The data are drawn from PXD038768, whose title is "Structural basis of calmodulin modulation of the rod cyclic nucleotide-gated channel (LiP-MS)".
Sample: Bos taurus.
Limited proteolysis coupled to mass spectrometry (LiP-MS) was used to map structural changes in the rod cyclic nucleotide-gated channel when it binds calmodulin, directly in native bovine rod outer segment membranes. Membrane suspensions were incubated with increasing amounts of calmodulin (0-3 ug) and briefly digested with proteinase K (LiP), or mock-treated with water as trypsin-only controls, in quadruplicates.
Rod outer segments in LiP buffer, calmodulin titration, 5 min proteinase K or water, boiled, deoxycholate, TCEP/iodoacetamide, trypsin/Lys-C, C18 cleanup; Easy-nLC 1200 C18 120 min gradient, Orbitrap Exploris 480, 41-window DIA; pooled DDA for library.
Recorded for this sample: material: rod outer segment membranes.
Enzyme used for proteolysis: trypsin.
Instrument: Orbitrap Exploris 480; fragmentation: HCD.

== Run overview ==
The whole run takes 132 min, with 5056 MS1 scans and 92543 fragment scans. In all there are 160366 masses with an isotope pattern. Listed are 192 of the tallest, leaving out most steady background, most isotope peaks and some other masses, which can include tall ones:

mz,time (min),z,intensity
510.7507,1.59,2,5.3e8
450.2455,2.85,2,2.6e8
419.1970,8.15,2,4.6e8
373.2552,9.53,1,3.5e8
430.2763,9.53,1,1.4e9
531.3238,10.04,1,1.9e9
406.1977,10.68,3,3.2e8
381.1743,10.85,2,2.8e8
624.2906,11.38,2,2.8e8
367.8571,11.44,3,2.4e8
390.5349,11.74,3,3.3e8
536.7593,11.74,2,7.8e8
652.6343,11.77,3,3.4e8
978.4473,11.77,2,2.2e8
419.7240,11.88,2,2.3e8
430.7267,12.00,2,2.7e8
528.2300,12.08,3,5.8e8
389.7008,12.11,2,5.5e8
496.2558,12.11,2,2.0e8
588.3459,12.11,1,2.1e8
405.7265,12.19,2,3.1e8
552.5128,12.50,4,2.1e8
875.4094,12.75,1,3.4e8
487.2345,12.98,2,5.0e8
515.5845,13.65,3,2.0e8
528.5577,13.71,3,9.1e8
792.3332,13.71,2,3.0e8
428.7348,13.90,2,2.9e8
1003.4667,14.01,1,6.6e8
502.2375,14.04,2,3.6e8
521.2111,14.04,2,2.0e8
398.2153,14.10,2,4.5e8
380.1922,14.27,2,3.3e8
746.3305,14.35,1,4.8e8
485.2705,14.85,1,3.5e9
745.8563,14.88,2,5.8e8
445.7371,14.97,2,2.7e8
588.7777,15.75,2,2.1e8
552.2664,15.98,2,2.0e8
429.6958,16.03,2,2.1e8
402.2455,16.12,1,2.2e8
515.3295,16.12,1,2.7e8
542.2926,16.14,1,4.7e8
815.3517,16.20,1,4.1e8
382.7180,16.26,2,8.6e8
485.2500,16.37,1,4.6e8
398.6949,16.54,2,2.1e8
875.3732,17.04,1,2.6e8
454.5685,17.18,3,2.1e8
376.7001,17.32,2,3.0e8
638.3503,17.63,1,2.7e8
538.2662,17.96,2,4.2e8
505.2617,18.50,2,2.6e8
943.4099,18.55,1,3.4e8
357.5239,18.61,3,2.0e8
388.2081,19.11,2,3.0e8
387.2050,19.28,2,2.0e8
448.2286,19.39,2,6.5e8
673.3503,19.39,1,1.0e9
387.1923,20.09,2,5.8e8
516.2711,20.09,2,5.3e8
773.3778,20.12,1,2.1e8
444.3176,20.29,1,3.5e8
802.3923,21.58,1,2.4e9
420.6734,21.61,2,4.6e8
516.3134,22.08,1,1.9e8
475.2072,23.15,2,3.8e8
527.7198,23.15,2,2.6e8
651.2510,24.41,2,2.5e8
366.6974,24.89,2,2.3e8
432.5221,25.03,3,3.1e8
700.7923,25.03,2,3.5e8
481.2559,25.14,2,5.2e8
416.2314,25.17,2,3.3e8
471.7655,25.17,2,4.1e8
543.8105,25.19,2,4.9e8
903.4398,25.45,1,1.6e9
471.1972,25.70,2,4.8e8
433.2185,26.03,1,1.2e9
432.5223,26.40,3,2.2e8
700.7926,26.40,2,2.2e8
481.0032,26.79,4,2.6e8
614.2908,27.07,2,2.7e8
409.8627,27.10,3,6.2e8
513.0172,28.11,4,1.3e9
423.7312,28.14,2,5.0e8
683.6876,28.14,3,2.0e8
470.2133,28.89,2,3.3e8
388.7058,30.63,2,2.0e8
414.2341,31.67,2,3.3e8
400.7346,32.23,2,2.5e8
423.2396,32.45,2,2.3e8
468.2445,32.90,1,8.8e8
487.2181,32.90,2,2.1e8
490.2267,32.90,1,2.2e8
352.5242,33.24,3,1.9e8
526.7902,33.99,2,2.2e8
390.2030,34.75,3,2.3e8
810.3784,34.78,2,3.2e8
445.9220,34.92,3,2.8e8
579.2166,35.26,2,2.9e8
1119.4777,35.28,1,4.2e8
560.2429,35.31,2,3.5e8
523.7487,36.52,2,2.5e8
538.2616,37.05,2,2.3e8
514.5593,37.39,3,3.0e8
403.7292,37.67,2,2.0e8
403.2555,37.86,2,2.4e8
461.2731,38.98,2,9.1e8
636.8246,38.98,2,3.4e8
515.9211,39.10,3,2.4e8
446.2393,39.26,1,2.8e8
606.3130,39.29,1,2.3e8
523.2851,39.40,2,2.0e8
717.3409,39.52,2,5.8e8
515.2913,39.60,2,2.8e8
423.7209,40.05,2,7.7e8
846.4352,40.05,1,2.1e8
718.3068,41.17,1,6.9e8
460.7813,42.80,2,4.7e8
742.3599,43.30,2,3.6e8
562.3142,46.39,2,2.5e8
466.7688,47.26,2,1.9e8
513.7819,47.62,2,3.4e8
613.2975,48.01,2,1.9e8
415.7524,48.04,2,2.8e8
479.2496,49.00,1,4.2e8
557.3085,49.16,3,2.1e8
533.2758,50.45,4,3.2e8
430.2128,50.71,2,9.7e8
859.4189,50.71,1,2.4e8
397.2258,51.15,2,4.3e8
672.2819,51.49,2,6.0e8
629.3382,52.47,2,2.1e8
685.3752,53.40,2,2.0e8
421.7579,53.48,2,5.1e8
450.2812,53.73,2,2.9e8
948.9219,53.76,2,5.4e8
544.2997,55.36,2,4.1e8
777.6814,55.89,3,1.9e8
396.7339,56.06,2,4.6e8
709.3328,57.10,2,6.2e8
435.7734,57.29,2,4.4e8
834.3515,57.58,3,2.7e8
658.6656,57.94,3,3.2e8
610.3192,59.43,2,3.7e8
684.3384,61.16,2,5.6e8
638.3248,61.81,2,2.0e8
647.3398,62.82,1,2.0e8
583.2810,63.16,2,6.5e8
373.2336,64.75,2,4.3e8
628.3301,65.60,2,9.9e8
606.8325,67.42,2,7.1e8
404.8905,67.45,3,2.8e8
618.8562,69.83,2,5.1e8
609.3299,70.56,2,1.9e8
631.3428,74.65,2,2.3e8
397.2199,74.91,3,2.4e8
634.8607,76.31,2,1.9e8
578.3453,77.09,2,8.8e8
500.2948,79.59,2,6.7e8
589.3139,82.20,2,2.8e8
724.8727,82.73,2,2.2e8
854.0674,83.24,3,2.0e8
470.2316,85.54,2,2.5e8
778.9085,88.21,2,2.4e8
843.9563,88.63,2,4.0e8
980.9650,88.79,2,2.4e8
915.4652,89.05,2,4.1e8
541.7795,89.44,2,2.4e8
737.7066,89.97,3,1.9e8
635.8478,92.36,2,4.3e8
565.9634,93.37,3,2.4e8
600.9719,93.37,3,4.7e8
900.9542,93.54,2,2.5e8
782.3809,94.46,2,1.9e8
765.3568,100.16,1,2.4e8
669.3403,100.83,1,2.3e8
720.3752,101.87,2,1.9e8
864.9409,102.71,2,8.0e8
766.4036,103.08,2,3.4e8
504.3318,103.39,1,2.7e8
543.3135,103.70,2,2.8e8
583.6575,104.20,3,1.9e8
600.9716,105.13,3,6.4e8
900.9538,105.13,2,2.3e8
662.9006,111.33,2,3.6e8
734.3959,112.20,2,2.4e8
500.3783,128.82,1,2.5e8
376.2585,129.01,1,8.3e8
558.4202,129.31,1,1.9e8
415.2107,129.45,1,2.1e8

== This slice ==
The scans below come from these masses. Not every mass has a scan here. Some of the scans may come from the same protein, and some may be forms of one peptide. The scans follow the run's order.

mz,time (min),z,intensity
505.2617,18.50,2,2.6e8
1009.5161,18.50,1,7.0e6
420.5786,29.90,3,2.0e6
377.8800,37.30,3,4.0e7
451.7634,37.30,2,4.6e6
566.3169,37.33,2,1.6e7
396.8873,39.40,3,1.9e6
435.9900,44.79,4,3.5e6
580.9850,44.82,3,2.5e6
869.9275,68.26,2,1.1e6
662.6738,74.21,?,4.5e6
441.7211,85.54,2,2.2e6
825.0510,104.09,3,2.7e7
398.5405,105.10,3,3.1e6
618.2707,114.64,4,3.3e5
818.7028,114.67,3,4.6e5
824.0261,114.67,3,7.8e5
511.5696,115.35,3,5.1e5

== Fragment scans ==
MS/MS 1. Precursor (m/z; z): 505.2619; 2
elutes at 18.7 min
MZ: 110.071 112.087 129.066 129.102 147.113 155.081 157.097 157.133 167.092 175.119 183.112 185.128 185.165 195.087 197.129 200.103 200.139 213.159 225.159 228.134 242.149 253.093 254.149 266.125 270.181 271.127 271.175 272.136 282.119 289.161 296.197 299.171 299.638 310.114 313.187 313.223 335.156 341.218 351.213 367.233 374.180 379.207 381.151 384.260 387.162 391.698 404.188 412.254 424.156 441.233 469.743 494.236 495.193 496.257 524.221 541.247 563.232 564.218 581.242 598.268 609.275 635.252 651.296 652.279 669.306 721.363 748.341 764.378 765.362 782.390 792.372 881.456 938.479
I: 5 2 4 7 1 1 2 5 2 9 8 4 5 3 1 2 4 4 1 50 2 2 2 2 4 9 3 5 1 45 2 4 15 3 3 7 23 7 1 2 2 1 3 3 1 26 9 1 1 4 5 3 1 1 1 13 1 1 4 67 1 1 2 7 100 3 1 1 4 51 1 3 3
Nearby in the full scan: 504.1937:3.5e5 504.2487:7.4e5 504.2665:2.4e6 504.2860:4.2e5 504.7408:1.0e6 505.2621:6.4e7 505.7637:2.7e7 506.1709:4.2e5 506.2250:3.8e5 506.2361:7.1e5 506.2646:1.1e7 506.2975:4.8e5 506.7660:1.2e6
Rank 1: AGVLAGHDNR
Chance of being right: 99%
Alternative assignments: none close
From: Guanine nucleotide-binding protein G(I)/G(S)/G(T) subunit beta-1 (GNB1, P62871) (or a close relative)
Explained peaks: 669.306 y6 | 598.268 y5 | 782.390 y7 | 228.134 b3 | 289.161 y2 | 391.698 y7^2 | 335.156 y6^2 | 299.638 y5^2 | 541.247 y4 | 404.188 y3 | 175.119 y1 | 313.223 a4 | 652.279 y6-NH3 | 341.218 b4 | 129.102 int(GV-CO) | 185.165 int(VL-CO) | 469.743 y9^2 | 157.133 int(LA-CO) | 272.136 y2-NH3 | 110.071 immonium H | 270.181 int(GVL) | 129.066 b2 | 581.242 y5-NH3 | 185.128 int(LA) | 765.362 y7-NH3 | 200.139 a3 | 213.159 int(VL) | 441.233 y8^2 | 381.151 int(AGHD) | 881.456 y8 | 195.087 int(GH) | 938.479 y9 | 721.363 b8 | 310.114 int(GHD) | 384.260 a5 | 253.093 int(HD) | 112.087 immonium R-NH3 | 157.097 int(GV) | 242.149 int(LAG) | 266.125 int(AGH) | 651.296 y6-H2O | 167.092 int(GH-CO) | 387.162 y3-NH3 | 764.378 y7-H2O | 496.257 precursor-H2O^2 | 524.221 y4-NH3 | 412.254 b5 | 424.156 int(GHDN) | 379.207 int(LAGH)

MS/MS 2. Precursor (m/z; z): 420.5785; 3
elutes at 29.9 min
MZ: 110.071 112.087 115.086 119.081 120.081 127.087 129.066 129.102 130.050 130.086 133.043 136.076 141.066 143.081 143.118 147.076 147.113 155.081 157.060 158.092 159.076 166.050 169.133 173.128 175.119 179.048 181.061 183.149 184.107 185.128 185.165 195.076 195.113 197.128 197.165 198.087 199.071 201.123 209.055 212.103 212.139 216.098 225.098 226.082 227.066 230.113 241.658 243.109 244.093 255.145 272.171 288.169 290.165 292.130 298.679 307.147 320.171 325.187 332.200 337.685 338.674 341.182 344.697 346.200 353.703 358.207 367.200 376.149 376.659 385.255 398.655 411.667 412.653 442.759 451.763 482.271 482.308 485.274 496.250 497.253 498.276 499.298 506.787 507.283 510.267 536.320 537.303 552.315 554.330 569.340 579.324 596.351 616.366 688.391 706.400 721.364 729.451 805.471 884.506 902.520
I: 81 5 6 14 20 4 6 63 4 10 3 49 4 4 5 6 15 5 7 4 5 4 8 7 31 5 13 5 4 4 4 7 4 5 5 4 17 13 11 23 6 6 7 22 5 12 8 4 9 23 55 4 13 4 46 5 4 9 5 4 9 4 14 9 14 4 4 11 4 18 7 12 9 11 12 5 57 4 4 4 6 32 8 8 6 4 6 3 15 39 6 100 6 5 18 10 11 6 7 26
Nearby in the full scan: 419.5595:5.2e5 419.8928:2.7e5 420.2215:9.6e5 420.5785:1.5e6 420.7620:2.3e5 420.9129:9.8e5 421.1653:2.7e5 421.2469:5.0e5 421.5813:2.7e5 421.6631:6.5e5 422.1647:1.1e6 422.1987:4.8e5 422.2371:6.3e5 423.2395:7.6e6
Rank 1: KTQPVHSPLPR
Chance of being right: 99%
Alternative assignments: none close
From: Neural cell adhesion molecule homolog (Q7M2T3)
Explained peaks: 110.071 immonium H | 482.308 y4 | 272.171 y2 | 569.340 y5 | 175.119 y1 | 902.520 y8 | 255.145 y2-NH3 | 706.400 y6 | 385.255 y3 | 554.330 b5 | 344.697 y6-H2O^2 | 353.703 y6^2 | 451.763 y8^2 | 442.759 y8-H2O^2 | 346.200 b6^2 | 325.187 int(QPV) | 506.787 y9-H2O^2 | 507.283 y9-NH3^2 | 241.658 y4^2 | 884.506 y8-H2O | 212.139 b2-H2O | 805.471 y7 | 537.303 b5-NH3 | 688.391 y6-H2O | 112.087 immonium R-NH3 | 341.182 b3-NH3 | 337.685 b6-NH3^2 | 536.320 b5-H2O | 158.092 y1-NH3 | 358.207 b3 | 552.315 y5-NH3

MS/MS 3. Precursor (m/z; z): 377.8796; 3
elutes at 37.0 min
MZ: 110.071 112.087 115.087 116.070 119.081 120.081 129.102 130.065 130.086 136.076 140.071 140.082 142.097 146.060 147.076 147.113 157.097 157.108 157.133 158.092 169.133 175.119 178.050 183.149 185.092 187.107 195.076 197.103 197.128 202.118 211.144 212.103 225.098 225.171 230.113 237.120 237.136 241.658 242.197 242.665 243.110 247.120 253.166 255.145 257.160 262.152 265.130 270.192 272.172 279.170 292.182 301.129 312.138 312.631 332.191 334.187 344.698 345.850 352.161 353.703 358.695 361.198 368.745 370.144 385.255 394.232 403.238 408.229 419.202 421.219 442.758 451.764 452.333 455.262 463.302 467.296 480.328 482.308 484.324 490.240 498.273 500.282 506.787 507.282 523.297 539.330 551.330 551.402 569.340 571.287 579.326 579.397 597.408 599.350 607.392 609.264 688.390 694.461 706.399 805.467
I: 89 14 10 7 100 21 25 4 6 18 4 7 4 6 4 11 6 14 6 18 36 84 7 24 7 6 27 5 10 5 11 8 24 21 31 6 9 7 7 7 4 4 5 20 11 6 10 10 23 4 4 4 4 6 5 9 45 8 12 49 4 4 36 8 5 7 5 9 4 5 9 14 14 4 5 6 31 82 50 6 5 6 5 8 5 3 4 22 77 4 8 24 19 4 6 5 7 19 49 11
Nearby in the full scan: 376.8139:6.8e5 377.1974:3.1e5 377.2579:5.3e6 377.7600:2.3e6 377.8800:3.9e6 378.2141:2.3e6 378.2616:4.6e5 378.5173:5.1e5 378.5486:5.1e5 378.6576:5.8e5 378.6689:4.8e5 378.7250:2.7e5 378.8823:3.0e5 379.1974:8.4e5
Against scan 2, the neutral mass is about 128.10 Da lighter. Recurring here: scan 2's y3, y4, y4^2, y5, y6, y6^2, y7 and y8^2. Shifted by that mass: scan 2's b3 to 230.113 (b2 here).
Rank 1: TQPVHSPLPR
Chance of being right: 99%
Alternative assignments: none close
From: Neural cell adhesion molecule homolog (Q7M2T3)
Explained peaks: 110.071 immonium H | 175.119 y1 | 482.308 y4 | 569.340 y5 | 706.399 y6 | 353.703 y6^2 | 344.698 y6-H2O^2 | 169.133 int(PV-CO) | 230.113 b2 | 225.098 int(HS) | 183.149 int(PL-CO) | 272.172 y2 | 255.145 y2-NH3 | 158.092 y1-NH3 | 157.108 y1-H2O | 112.087 immonium R-NH3 | 451.764 y8^2 | 805.467 y7 | 211.144 int(PL) | 197.128 int(PV) | 334.187 int(PVH) | 237.136 int(VH) | 442.758 y8-H2O^2 | 212.103 b2-H2O | 507.282 y9-NH3^2 | 688.390 y6-H2O | 185.092 int(SP) | 394.232 y7-H2O^2 | 241.658 y4^2 | 157.097 int(SP-CO) | 403.238 y7^2 | 385.255 y3 | 197.103 int(HS-CO) | 202.118 a2 | 506.787 y9-H2O^2 | 421.219 int(PVHS) | 551.330 y5-H2O

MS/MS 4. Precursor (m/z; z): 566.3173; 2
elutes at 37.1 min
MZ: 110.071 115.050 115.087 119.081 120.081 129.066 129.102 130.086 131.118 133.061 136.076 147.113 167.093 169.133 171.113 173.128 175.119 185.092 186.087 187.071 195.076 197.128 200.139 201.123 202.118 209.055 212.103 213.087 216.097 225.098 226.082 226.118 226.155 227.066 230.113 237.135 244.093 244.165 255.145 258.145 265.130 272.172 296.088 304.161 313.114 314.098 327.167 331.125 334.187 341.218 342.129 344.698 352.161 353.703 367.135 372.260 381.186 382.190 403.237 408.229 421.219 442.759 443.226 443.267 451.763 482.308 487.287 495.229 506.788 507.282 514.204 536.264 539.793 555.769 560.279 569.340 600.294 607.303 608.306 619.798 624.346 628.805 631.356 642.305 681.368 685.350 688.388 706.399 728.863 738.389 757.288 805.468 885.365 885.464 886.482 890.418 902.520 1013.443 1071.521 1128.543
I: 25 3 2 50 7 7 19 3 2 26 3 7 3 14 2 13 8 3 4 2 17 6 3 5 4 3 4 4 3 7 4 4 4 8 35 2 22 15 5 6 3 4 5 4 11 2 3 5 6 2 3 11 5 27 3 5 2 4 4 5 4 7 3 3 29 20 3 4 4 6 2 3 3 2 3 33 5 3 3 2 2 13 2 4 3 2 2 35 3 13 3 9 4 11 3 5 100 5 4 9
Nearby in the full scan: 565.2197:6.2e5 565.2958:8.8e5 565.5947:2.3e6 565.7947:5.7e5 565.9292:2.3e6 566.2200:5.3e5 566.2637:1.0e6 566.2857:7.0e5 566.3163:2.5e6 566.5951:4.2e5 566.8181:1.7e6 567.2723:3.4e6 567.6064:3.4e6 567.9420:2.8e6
The same neutral mass as scan 3, in a different charge state and at about the same time. The peaks in common include scan 3's y2, y4, y5, y6, y6^2, y7, y7^2 and y8^2.
Rank 1: TQPVHSPLPR
Chance of being right: 99%
Alternative assignments: none close
From: Neural cell adhesion molecule homolog (Q7M2T3)
Explained peaks: 902.520 y8 | 706.399 y6 | 230.113 b2 | 569.340 y5 | 451.763 y8^2 | 353.703 y6^2 | 110.071 immonium H | 482.308 y4 | 169.133 int(PV-CO) | 344.698 y6-H2O^2 | 805.468 y7 | 175.119 y1 | 442.759 y8-H2O^2 | 225.098 int(HS) | 507.282 y9-NH3^2 | 334.187 int(PVH) | 197.128 int(PV) | 255.145 y2-NH3 | 212.103 b2-H2O | 272.172 y2 | 202.118 a2 | 403.237 y7^2 | 213.087 b2-NH3 | 226.118 int(QP) | 506.788 y9-H2O^2 | 421.219 int(PVHS) | 185.092 int(SP) | 327.167 b3 | 688.388 y6-H2O | 237.135 int(VH) | 631.356 int(PVHSPL)
Looks chimeric with: DQSLGAGGEFGGHDKPK, charge 3, m/z 567.27; its peaks: 147.113 y1 | 244.093 b2 | 244.165 y2 | 331.125 b3 | 372.260 y3 | 487.287 y4 | 624.346 y5 | 681.368 y6 | 738.389 y7 | 1071.521 y10 | 1128.543 y11

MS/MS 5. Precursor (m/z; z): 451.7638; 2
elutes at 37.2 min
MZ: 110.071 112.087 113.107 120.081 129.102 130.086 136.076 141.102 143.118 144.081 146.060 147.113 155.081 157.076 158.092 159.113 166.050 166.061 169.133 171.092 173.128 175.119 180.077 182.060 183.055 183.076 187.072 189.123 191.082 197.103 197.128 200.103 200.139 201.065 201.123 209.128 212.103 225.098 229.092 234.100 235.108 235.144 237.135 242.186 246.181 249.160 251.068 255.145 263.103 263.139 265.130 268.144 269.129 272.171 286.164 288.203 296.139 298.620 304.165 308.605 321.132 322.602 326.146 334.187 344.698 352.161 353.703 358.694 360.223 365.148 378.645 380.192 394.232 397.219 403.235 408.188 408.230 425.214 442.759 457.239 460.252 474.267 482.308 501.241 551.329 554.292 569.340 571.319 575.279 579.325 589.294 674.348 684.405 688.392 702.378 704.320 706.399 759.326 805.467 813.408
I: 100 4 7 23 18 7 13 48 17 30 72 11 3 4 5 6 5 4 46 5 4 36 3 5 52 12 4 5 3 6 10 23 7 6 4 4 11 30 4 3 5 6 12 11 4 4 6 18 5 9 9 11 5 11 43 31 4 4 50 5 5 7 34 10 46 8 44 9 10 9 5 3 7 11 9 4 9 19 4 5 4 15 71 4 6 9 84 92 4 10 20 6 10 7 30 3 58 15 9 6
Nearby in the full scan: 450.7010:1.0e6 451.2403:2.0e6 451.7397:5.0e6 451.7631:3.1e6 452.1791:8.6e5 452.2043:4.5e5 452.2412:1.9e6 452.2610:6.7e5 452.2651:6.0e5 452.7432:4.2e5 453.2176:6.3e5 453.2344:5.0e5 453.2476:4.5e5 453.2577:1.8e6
Against scan 3, this peptide measures about 229.10 Da lighter. The two peak together, so the shorter may have broken off the longer in the ion source. Recurring here: scan 3's y1, y2, y4, y5, y6, y6^2, y7 and y7^2.
Rank 1: PVHSPLPR
Chance of being right: 99%
Alternative assignments: none close
From: Neural cell adhesion molecule homolog (Q7M2T3)
Explained peaks: 110.071 immonium H | 569.340 y5 | 482.308 y4 | 706.399 y6 | 169.133 a2 | 344.698 y6-H2O^2 | 353.703 y6^2 | 175.119 y1 | 255.145 y2-NH3 | 272.171 y2 | 334.187 b3 | 197.128 b2 | 805.467 y7 | 403.235 y7^2 | 394.232 y7-H2O^2 | 688.392 y6-H2O | 551.329 y5-H2O | 158.092 y1-NH3 | 112.087 immonium R-NH3 | 442.759 precursor-H2O^2

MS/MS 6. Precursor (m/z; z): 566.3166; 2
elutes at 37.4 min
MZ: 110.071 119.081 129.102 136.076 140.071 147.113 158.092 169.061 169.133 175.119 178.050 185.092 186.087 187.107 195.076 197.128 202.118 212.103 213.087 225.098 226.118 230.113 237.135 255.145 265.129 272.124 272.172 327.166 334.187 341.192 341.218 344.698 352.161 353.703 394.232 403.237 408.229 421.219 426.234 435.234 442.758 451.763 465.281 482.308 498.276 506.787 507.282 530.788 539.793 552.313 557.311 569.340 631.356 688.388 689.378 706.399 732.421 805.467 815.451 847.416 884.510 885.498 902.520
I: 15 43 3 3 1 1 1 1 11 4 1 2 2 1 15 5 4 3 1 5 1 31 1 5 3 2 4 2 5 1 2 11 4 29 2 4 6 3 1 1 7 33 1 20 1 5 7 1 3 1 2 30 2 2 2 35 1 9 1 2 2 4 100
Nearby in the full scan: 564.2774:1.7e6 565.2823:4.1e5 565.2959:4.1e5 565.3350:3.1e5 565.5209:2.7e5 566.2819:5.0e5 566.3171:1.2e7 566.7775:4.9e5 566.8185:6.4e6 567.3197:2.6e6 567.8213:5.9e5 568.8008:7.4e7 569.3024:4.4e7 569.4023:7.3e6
The same precursor as scan 4 and at about the same time. Recurring here: scan 4's y4, y5, y6, y6^2, y7, y7^2, y8 and y8^2.
Rank 1: TQPVHSPLPR
Chance of being right: 99%
Alternative assignments: none close
From: Neural cell adhesion molecule homolog (Q7M2T3)
Explained peaks: 902.520 y8 | 706.399 y6 | 451.763 y8^2 | 230.113 b2 | 569.340 y5 | 353.703 y6^2 | 482.308 y4 | 110.071 immonium H | 169.133 int(PV-CO) | 344.698 y6-H2O^2 | 805.467 y7 | 442.758 y8-H2O^2 | 507.282 y9-NH3^2 | 225.098 int(HS) | 334.187 int(PVH) | 506.787 y9-H2O^2 | 255.145 y2-NH3 | 197.128 int(PV) | 272.172 y2 | 175.119 y1 | 885.498 y8-NH3 | 403.237 y7^2 | 202.118 a2 | 212.103 b2-H2O | 421.219 int(PVHS) | 394.232 y7-H2O^2 | 884.510 y8-H2O | 327.166 b3 | 557.311 precursor-H2O^2 | 688.388 y6-H2O | 631.356 int(PVHSPL) | 689.378 y6-NH3 | 185.092 int(SP) | 237.135 int(VH) | 426.234 b4 | 213.087 b2-NH3 | 465.281 y4-NH3 | 435.234 int(HSPL) | 226.118 int(QP) | 552.313 y5-NH3 | 158.092 y1-NH3

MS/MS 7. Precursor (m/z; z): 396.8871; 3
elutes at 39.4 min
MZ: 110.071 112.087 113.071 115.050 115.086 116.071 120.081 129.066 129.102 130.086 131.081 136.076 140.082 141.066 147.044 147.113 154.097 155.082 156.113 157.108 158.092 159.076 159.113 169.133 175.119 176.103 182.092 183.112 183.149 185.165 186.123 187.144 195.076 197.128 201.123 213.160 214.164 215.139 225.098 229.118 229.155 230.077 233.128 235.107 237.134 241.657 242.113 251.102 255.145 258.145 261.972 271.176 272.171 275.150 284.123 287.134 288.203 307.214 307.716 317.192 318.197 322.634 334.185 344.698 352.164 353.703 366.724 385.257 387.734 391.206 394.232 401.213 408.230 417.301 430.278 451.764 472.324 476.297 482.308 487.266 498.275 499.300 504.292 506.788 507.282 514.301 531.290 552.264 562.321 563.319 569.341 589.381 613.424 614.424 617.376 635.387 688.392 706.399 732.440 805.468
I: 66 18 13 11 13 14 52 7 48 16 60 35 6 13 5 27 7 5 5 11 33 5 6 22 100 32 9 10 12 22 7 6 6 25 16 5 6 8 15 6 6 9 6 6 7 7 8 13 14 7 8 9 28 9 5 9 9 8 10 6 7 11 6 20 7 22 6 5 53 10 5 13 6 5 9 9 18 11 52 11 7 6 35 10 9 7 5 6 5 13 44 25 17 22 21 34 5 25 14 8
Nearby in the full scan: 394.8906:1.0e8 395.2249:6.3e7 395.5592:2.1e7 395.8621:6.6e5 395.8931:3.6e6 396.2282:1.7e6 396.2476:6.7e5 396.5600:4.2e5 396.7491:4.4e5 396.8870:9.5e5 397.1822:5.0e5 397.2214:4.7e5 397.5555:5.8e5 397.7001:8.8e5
Compared with scan 4, the neutral mass is about 57.02 Da heavier. The peaks in common include that scan's y1, y2, y4, y5, y6, y6^2, y7 and y8^2. Moved by the same mass: that scan's b2 to 287.134.
Rank 1: (cam)-TQPVHSPLPR
Chance of being right: 90%
Alternative assignments: none close
From: Neural cell adhesion molecule homolog (Q7M2T3)
Explained peaks: 175.119 y1 | 110.071 immonium H | 131.081 a1 | 482.308 y4 | 569.341 y5 | 158.092 y1-NH3 | 272.171 y2 | 706.399 y6 | 353.703 y6^2 | 344.698 y6-H2O^2 | 112.087 immonium R-NH3 | 255.145 y2-NH3 | 157.108 y1-H2O | 506.788 y9-H2O^2 | 451.764 y8^2 | 507.282 y9-NH3^2 | 287.134 b2 | 805.468 y7 | 241.657 y4^2 | 334.185 int(PVH) | 159.076 b1 | 385.257 y3 | 688.392 y6-H2O | 394.232 y7-H2O^2

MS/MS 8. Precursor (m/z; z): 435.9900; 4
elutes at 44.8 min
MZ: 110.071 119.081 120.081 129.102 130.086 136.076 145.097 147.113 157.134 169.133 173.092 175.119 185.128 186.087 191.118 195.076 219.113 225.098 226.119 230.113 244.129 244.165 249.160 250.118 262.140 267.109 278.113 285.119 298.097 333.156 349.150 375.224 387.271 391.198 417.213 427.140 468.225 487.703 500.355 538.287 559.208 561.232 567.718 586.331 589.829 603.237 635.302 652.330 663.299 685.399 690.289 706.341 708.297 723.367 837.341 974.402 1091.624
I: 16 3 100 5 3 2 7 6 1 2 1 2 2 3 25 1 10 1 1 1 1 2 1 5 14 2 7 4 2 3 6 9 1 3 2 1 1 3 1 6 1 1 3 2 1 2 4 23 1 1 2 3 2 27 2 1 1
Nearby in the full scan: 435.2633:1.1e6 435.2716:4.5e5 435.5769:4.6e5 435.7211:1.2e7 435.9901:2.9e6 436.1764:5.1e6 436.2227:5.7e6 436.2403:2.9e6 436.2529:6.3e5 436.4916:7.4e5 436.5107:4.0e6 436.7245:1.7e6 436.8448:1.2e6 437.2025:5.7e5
Rank 1: TQPVHSPLPREPSAPK
Chance of being right: 90%
Alternative assignments: none close
From: Neural cell adhesion molecule homolog (Q7M2T3)
Explained peaks: 110.071 immonium H | 147.113 y1 | 129.102 y1-H2O | 130.086 y1-NH3 | 244.165 y2 | 589.829 y11^2 | 230.113 b2 | 1091.624 y10
Looks chimeric with: FANYIDK, charge 2, m/z 435.72; its peaks: 219.113 b2 | 262.140 y2 | 333.156 b3 | 375.224 y3 | 538.287 y4 | 652.330 y5 | 723.367 y6

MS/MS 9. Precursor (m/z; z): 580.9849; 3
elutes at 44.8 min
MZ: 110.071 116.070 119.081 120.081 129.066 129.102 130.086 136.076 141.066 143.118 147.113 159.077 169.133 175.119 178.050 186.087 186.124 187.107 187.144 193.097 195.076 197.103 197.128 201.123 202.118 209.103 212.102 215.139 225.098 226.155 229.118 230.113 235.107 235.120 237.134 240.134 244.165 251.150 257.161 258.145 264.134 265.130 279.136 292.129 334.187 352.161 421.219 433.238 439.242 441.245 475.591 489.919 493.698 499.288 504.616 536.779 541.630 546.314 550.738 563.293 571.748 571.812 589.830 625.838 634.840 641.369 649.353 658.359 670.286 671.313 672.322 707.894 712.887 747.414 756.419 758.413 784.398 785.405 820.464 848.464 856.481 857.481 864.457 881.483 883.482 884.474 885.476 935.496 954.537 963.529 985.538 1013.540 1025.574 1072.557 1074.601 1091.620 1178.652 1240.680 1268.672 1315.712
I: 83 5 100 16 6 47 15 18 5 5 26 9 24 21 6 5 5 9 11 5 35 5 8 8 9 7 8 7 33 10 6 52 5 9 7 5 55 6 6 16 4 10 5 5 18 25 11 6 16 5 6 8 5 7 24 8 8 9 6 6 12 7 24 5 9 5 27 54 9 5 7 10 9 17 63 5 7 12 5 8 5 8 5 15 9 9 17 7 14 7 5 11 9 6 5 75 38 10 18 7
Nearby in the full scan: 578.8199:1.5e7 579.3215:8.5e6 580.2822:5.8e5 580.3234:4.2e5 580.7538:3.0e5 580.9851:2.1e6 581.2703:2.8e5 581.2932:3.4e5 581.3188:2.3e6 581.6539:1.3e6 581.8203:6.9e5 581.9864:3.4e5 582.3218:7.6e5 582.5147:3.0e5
The same neutral mass as scan 8, in a different charge state and at about the same time. Recurring here: scan 8's b2, y1, y2, y10 and y11^2.
Rank 1: TQPVHSPLPREPSAPK
Chance of being right: 99%
Alternative assignments: none close
From: Neural cell adhesion molecule homolog (Q7M2T3)
Explained peaks: 110.071 immonium H | 1091.620 y10 | 756.419 y14^2 | 244.165 y2 | 658.359 y12^2 | 230.113 b2 | 129.102 y1-H2O | 1178.652 y11 | 225.098 int(HS) | 649.353 y12-H2O^2 | 147.113 y1 | 169.133 int(PV-CO) | 589.830 y11^2 | 504.616 y14^3 | 334.187 int(PVH) | 747.414 y14-H2O^2 | 130.086 y1-NH3 | 881.483 y8 | 421.219 int(PVHS) | 226.155 y2-H2O | 707.894 y13^2 | 202.118 a2 | 546.314 y10^2 | 159.077 int(SA) | 197.128 int(PV) | 212.102 b2-H2O | 237.134 int(VH) | 499.288 y5 | 1315.712 y12 | 563.293 b5 | 864.457 y8-NH3 | 1074.601 y10-NH3 | 141.066 int(SA-H2O) | 197.103 int(HS-CO) | 441.245 y8^2

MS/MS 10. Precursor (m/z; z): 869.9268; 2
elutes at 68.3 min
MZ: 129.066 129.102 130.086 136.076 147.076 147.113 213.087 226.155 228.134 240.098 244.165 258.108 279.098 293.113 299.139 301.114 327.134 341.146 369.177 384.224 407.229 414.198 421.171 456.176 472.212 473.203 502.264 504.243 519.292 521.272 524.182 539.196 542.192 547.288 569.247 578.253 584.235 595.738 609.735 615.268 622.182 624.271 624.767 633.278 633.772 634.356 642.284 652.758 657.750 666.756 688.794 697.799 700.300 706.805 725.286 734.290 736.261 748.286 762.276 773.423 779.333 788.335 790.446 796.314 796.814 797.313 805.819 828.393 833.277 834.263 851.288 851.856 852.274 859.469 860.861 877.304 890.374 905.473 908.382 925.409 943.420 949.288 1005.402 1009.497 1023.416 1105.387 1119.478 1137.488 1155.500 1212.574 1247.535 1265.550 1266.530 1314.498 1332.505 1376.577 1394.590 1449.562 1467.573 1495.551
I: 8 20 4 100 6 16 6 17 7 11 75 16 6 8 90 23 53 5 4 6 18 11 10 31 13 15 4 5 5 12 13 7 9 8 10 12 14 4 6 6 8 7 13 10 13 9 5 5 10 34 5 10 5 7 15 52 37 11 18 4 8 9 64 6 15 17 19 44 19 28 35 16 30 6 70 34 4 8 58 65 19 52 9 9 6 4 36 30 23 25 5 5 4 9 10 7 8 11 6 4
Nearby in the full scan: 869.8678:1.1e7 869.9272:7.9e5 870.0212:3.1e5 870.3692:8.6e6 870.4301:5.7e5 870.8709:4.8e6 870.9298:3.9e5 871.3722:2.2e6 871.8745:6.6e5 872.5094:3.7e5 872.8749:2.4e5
Rank 1: unknown

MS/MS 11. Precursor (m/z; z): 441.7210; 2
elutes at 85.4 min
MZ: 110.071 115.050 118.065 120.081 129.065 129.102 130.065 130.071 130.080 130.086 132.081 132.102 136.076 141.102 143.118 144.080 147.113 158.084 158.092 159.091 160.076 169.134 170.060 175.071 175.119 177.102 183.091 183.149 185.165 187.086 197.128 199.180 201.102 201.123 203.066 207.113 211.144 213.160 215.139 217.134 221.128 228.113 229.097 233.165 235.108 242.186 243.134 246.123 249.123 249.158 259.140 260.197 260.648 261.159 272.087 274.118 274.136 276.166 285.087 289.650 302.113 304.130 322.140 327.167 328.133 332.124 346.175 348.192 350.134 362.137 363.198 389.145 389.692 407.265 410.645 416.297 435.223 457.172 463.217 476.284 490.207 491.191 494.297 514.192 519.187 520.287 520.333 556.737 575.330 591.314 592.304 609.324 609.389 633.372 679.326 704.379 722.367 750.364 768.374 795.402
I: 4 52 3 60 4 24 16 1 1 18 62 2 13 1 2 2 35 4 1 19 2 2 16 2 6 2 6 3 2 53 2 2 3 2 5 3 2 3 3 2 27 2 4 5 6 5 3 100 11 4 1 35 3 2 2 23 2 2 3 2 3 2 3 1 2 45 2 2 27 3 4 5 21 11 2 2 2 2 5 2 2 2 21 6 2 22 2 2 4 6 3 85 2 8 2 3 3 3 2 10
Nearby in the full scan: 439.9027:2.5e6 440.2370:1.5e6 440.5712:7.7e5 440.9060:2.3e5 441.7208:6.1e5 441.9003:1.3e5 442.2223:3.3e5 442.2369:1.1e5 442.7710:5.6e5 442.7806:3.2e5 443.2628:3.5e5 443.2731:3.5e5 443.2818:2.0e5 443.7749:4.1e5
Rank 1: SWDSFLK
Chance of being right: 99%
Alternative assignments: none close
From: Guanine nucleotide-binding protein G(I)/G(S)/G(T) subunit beta-1 (GNB1, P62871) (or a close relative)
Explained peaks: 246.123 a2 | 609.324 y5 | 120.081 immonium F | 332.124 int(DSF-H2O) | 147.113 y1 | 260.197 y2 | 350.134 int(DSF) | 129.102 y1-H2O | 274.118 b2 | 494.297 y4 | 389.692 y6-NH3^2 | 159.091 immonium W | 130.086 y1-NH3 | 407.265 y3 | 795.402 y6 | 235.108 int(SF) | 591.314 y5-H2O | 203.066 int(DS) | 242.186 y2-H2O | 389.145 b3 | 463.217 int(DSFL) | 233.165 int(FL-CO) | 207.113 int(SF-CO) | 302.113 int(WD) | 476.284 y4-H2O | 261.159 int(FL) | 348.192 int(SFL) | 175.071 int(DS-CO)

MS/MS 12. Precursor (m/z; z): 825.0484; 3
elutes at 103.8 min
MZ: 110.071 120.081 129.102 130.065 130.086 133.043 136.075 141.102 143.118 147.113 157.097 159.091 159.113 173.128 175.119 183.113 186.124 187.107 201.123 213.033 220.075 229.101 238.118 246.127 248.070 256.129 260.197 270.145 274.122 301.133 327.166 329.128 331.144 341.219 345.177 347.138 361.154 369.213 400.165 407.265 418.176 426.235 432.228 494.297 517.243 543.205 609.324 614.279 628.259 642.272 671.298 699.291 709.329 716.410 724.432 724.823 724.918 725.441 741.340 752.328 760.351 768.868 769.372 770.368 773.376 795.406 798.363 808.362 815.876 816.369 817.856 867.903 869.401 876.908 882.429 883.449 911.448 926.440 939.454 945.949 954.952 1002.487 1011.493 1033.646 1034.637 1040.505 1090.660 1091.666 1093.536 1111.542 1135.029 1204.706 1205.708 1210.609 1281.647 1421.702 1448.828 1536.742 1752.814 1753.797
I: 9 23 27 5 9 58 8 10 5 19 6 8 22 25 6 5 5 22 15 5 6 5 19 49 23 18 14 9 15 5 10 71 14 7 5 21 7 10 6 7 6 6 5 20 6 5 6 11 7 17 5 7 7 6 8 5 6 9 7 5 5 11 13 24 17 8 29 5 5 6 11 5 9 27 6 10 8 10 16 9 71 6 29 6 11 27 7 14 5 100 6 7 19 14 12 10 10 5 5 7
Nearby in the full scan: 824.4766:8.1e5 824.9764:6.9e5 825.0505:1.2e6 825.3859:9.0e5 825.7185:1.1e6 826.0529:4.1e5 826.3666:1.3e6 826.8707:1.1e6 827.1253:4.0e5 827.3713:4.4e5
Rank 1: VSC(cam)LGVTDD(cam)GMAVATGSWDSFLK
Chance of being right: 20%
Alternative assignments: VSC(cam)LGVTD(cam)DGMAVATGSWDSFLK 20%; VSC(cam)LGVTDDGM(cam)AVATGSWDSFLK 15%
The fragments leave the site open.
From: Guanine nucleotide-binding protein G(I)/G(S)/G(T) subunit beta-1 (GNB1, P62871) (or a close relative), if the peptide is right
Explained peaks (top candidate): 1111.542 y10 | 329.128 b3-H2O | 133.043 immonium C(cam) | 1040.505 y9 | 129.102 y1-H2O | 120.081 immonium F | 159.113 a2 | 187.107 b2 | 347.138 b3 | 494.297 y4 | 147.113 y1 | 939.454 y8 | 1210.609 y11 | 260.197 y2 | 331.144 int(C(cam)LG) | 1281.647 y12 | 130.086 y1-NH3 | 159.091 immonium W | 795.406 y6 | 407.265 y3 | 361.154 int(SC(cam)L) | 418.176 int(SC(cam)LG) | 882.429 y7 | 517.243 b5 | 609.324 y5 | 1093.536 y10-H2O

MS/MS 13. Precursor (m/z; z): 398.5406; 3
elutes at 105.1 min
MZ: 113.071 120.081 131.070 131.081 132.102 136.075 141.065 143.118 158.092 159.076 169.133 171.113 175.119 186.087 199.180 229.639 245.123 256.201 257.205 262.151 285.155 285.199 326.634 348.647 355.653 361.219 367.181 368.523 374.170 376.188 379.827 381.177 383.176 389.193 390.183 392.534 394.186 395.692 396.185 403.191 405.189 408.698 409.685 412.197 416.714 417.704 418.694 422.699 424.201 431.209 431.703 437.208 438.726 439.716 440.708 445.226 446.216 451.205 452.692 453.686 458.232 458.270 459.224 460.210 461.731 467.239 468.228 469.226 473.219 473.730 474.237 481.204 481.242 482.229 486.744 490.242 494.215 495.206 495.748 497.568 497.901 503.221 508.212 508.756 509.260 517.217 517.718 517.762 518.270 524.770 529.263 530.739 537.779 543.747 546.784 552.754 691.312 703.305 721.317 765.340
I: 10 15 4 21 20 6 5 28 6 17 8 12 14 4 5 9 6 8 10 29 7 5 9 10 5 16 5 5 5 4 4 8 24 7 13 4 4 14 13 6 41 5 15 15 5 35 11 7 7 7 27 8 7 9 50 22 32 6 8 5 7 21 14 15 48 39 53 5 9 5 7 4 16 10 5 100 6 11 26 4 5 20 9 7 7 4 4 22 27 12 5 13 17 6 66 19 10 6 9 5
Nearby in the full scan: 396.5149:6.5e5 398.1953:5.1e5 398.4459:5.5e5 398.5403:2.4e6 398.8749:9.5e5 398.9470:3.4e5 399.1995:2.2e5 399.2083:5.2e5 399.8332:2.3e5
Rank 1: no reliable match

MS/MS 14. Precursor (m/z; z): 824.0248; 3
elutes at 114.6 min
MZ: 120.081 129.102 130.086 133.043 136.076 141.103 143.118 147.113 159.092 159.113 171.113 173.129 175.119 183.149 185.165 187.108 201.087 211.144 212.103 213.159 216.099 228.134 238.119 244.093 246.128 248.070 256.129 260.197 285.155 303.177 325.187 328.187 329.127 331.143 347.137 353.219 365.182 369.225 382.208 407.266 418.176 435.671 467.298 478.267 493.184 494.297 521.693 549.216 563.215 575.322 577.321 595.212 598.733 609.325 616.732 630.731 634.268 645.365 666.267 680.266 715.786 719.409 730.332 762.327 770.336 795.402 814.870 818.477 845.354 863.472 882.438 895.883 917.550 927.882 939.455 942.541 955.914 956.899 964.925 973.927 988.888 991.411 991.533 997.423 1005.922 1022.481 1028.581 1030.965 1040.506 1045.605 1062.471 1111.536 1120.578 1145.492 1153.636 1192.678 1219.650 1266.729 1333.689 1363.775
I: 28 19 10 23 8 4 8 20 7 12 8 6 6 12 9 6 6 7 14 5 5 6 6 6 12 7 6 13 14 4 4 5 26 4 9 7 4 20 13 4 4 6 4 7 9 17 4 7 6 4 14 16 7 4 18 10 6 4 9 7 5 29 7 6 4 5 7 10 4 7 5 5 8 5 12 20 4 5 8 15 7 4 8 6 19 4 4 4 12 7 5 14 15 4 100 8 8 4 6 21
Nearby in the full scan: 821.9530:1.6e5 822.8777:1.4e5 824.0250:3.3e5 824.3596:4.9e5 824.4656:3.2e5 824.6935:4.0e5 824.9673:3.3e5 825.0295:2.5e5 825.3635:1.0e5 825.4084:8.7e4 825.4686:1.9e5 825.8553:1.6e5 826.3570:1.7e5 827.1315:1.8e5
Compared with scan 11, this peptide measures about 1587.63 Da heavier. Recurring here: scan 11's y1, y2, y3, y4, y5 and y6.
Rank 1: VSC(cam)LGVTDDGM(ox)AVATGSWDSFLK with a calcium ion in place of two protons (+37.947 Da) (unlocalised)
Chance of being right: 90%
Alternative assignments: none close
From: Guanine nucleotide-binding protein G(I)/G(S)/G(T) subunit beta-1 (GNB1, P62871) (or a close relative)
Explained peaks: 120.081 immonium F | 329.127 b3-H2O | 133.043 immonium C(cam) | 147.113 y1 | 1005.922 y19^2 | 129.102 y1-H2O | 494.297 y4 | 973.927 y19-CH4SO^2 | 1111.536 y10 | 260.197 y2 | 939.455 y8 | 159.113 a2 | 1040.506 y9 | 130.086 y1-NH3 | 347.137 b3 | 159.092 immonium W | 997.423 y19-NH3^2 | 187.108 b2 | 882.438 y7 | 895.883 y17-CH4SO^2 | 927.882 y17^2 | 1062.471 y20^2 | 795.402 y6 | 609.325 y5 | 331.143 int(C(cam)LG) | 407.266 y3 | 418.176 int(SC(cam)LG)

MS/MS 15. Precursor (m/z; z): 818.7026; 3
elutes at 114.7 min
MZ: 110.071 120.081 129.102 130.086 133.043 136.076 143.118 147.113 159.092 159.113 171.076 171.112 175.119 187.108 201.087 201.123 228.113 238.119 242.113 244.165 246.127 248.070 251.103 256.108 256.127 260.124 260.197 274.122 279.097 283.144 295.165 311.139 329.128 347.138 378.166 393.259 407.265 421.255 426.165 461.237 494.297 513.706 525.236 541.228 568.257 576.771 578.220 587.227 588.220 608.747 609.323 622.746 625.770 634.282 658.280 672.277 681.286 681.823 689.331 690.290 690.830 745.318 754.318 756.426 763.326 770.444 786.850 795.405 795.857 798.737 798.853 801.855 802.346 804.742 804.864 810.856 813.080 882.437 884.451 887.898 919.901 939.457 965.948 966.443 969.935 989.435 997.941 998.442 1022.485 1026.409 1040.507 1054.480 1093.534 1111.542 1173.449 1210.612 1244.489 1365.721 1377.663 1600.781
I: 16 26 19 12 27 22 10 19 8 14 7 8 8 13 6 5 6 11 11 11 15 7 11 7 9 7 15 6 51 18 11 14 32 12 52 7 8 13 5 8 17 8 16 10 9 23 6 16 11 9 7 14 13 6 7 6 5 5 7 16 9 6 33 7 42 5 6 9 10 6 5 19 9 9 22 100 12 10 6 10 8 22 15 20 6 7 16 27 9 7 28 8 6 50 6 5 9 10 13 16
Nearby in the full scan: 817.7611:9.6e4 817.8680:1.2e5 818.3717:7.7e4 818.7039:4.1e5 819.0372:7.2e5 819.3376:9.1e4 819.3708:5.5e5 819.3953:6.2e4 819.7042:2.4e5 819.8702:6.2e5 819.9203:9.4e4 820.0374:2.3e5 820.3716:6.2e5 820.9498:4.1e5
Against scan 14, the neutral mass is about 15.97 Da lighter. The peaks in common include that scan's y3, y4, y5, y6, y7, y8, y9 and y10. Moved by the same mass, divided by the ion's charge: that scan's y17^2 to 919.901, y19^2 to 997.941, y20^2 to 1054.480.
Rank 1: VSC(cam)LGVTDDGM(ox)AVATGSWDSFLK + a sodium ion in place of a proton (+21.982 Da) (site open)
Chance of being right: 90%
Alternative assignments: none close
From: Guanine nucleotide-binding protein G(I)/G(S)/G(T) subunit beta-1 (GNB1, P62871) (or a close relative)
Explained peaks: 1111.542 y10 | 329.128 b3-H2O | 1040.507 y9 | 998.442 y19^2 isotope | 133.043 immonium C(cam) | 120.081 immonium F | 939.457 y8 | 966.443 y19-CH4SO^2 isotope | 129.102 y1-H2O | 147.113 y1 | 494.297 y4 | 997.941 y19^2 | 260.197 y2 | 965.948 y19-CH4SO^2 | 159.113 a2 | 187.108 b2 | 347.138 b3 | 130.086 y1-NH3 | 882.437 y7 | 887.898 y17-CH4SO^2 | 795.405 y6 | 1022.485 y9-H2O | 1244.489 b12 | 1054.480 y20^2 | 919.901 y17^2 | 159.092 immonium W | 407.265 y3 | 989.435 y19-NH3^2 | 1026.409 b10 | 609.323 y5 | 1173.449 b11 | 1093.534 y10-H2O | 1210.612 y11

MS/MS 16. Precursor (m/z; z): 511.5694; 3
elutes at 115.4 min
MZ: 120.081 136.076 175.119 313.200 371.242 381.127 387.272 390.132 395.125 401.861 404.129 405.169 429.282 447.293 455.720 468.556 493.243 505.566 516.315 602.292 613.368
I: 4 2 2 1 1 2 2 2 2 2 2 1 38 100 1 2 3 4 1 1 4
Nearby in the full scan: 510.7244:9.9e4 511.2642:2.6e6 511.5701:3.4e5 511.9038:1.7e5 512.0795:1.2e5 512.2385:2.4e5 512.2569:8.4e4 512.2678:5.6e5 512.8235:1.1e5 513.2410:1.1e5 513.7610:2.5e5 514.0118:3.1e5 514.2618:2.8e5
Rank 1: EAEYFELPELVR plus a calcium ion in place of two protons (+37.947 Da), site not determined
Chance of being right: 40%
Alternative assignments: none close
From: Potassium channel tetramerization domain containing 12 (KCTD12, G3N3D4), if the peptide is right
Explained peaks: 505.566 precursor-H2O^3 | 120.081 immonium F | 613.368 y5 | 468.556 y11^3 | 136.076 immonium Y | 175.119 y1 | 387.272 y3 | 401.861 y9^3 | 602.292 y9^2 | 516.315 y4

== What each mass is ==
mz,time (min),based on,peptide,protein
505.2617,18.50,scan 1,AGVLAGHDNR,GNB1 (or a close relative)
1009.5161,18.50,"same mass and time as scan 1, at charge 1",AGVLAGHDNR,GNB1 (or a close relative)
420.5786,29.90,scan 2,KTQPVHSPLPR,Neural cell adhesion molecule homolog (Q7M2T3)
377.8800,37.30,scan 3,TQPVHSPLPR,Neural cell adhesion molecule homolog (Q7M2T3)
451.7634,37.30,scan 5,PVHSPLPR,Neural cell adhesion molecule homolog (Q7M2T3)
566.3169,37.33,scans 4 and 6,TQPVHSPLPR,Neural cell adhesion molecule homolog (Q7M2T3)
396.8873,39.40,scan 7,(cam)-TQPVHSPLPR,Neural cell adhesion molecule homolog (Q7M2T3)
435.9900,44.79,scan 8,TQPVHSPLPREPSAPK,Neural cell adhesion molecule homolog (Q7M2T3)
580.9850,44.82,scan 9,TQPVHSPLPREPSAPK,Neural cell adhesion molecule homolog (Q7M2T3)
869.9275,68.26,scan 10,unlabelled,-
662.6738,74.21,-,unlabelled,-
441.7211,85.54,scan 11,SWDSFLK,GNB1 (or a close relative)
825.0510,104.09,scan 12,VSC(cam)LGVTDD(cam)GMAVATGSWDSFLK (only a guess),"GNB1 (or a close relative), if the peptide is right"
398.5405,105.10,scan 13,unlabelled,-
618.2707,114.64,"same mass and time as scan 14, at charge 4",VSC(cam)LGVTDDGM(ox)AVATGSWDSFLK with a calcium ion in place of two protons (+37.947 Da) (unlocalised),GNB1 (or a close relative)
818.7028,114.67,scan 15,VSC(cam)LGVTDDGM(ox)AVATGSWDSFLK + a sodium ion in place of a proton (+21.982 Da) (site open),GNB1 (or a close relative)
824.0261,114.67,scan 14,VSC(cam)LGVTDDGM(ox)AVATGSWDSFLK with a calcium ion in place of two protons (+37.947 Da) (unlocalised),GNB1 (or a close relative)
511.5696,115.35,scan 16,"EAEYFELPELVR, carrying a calcium ion in place of two protons (+37.947 Da) at an undetermined site (only a guess)","KCTD12, if the peptide is right"

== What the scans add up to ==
- Scans 1, 11, 14 and 15: 3 peptides of Guanine nucleotide-binding protein G(I)/G(S)/G(T) subunit beta-1 (GNB1, P62871). These scans cover residues 305-337 of its 340 residues. Each could also come from a close relative. Scan 12 may belong here too.
- Scans 2, 3, 4, 5, 6, 7, 8 and 9: 4 peptides of Neural cell adhesion molecule homolog (Q7M2T3). These scans cover residues 47-63 of its 183 residues.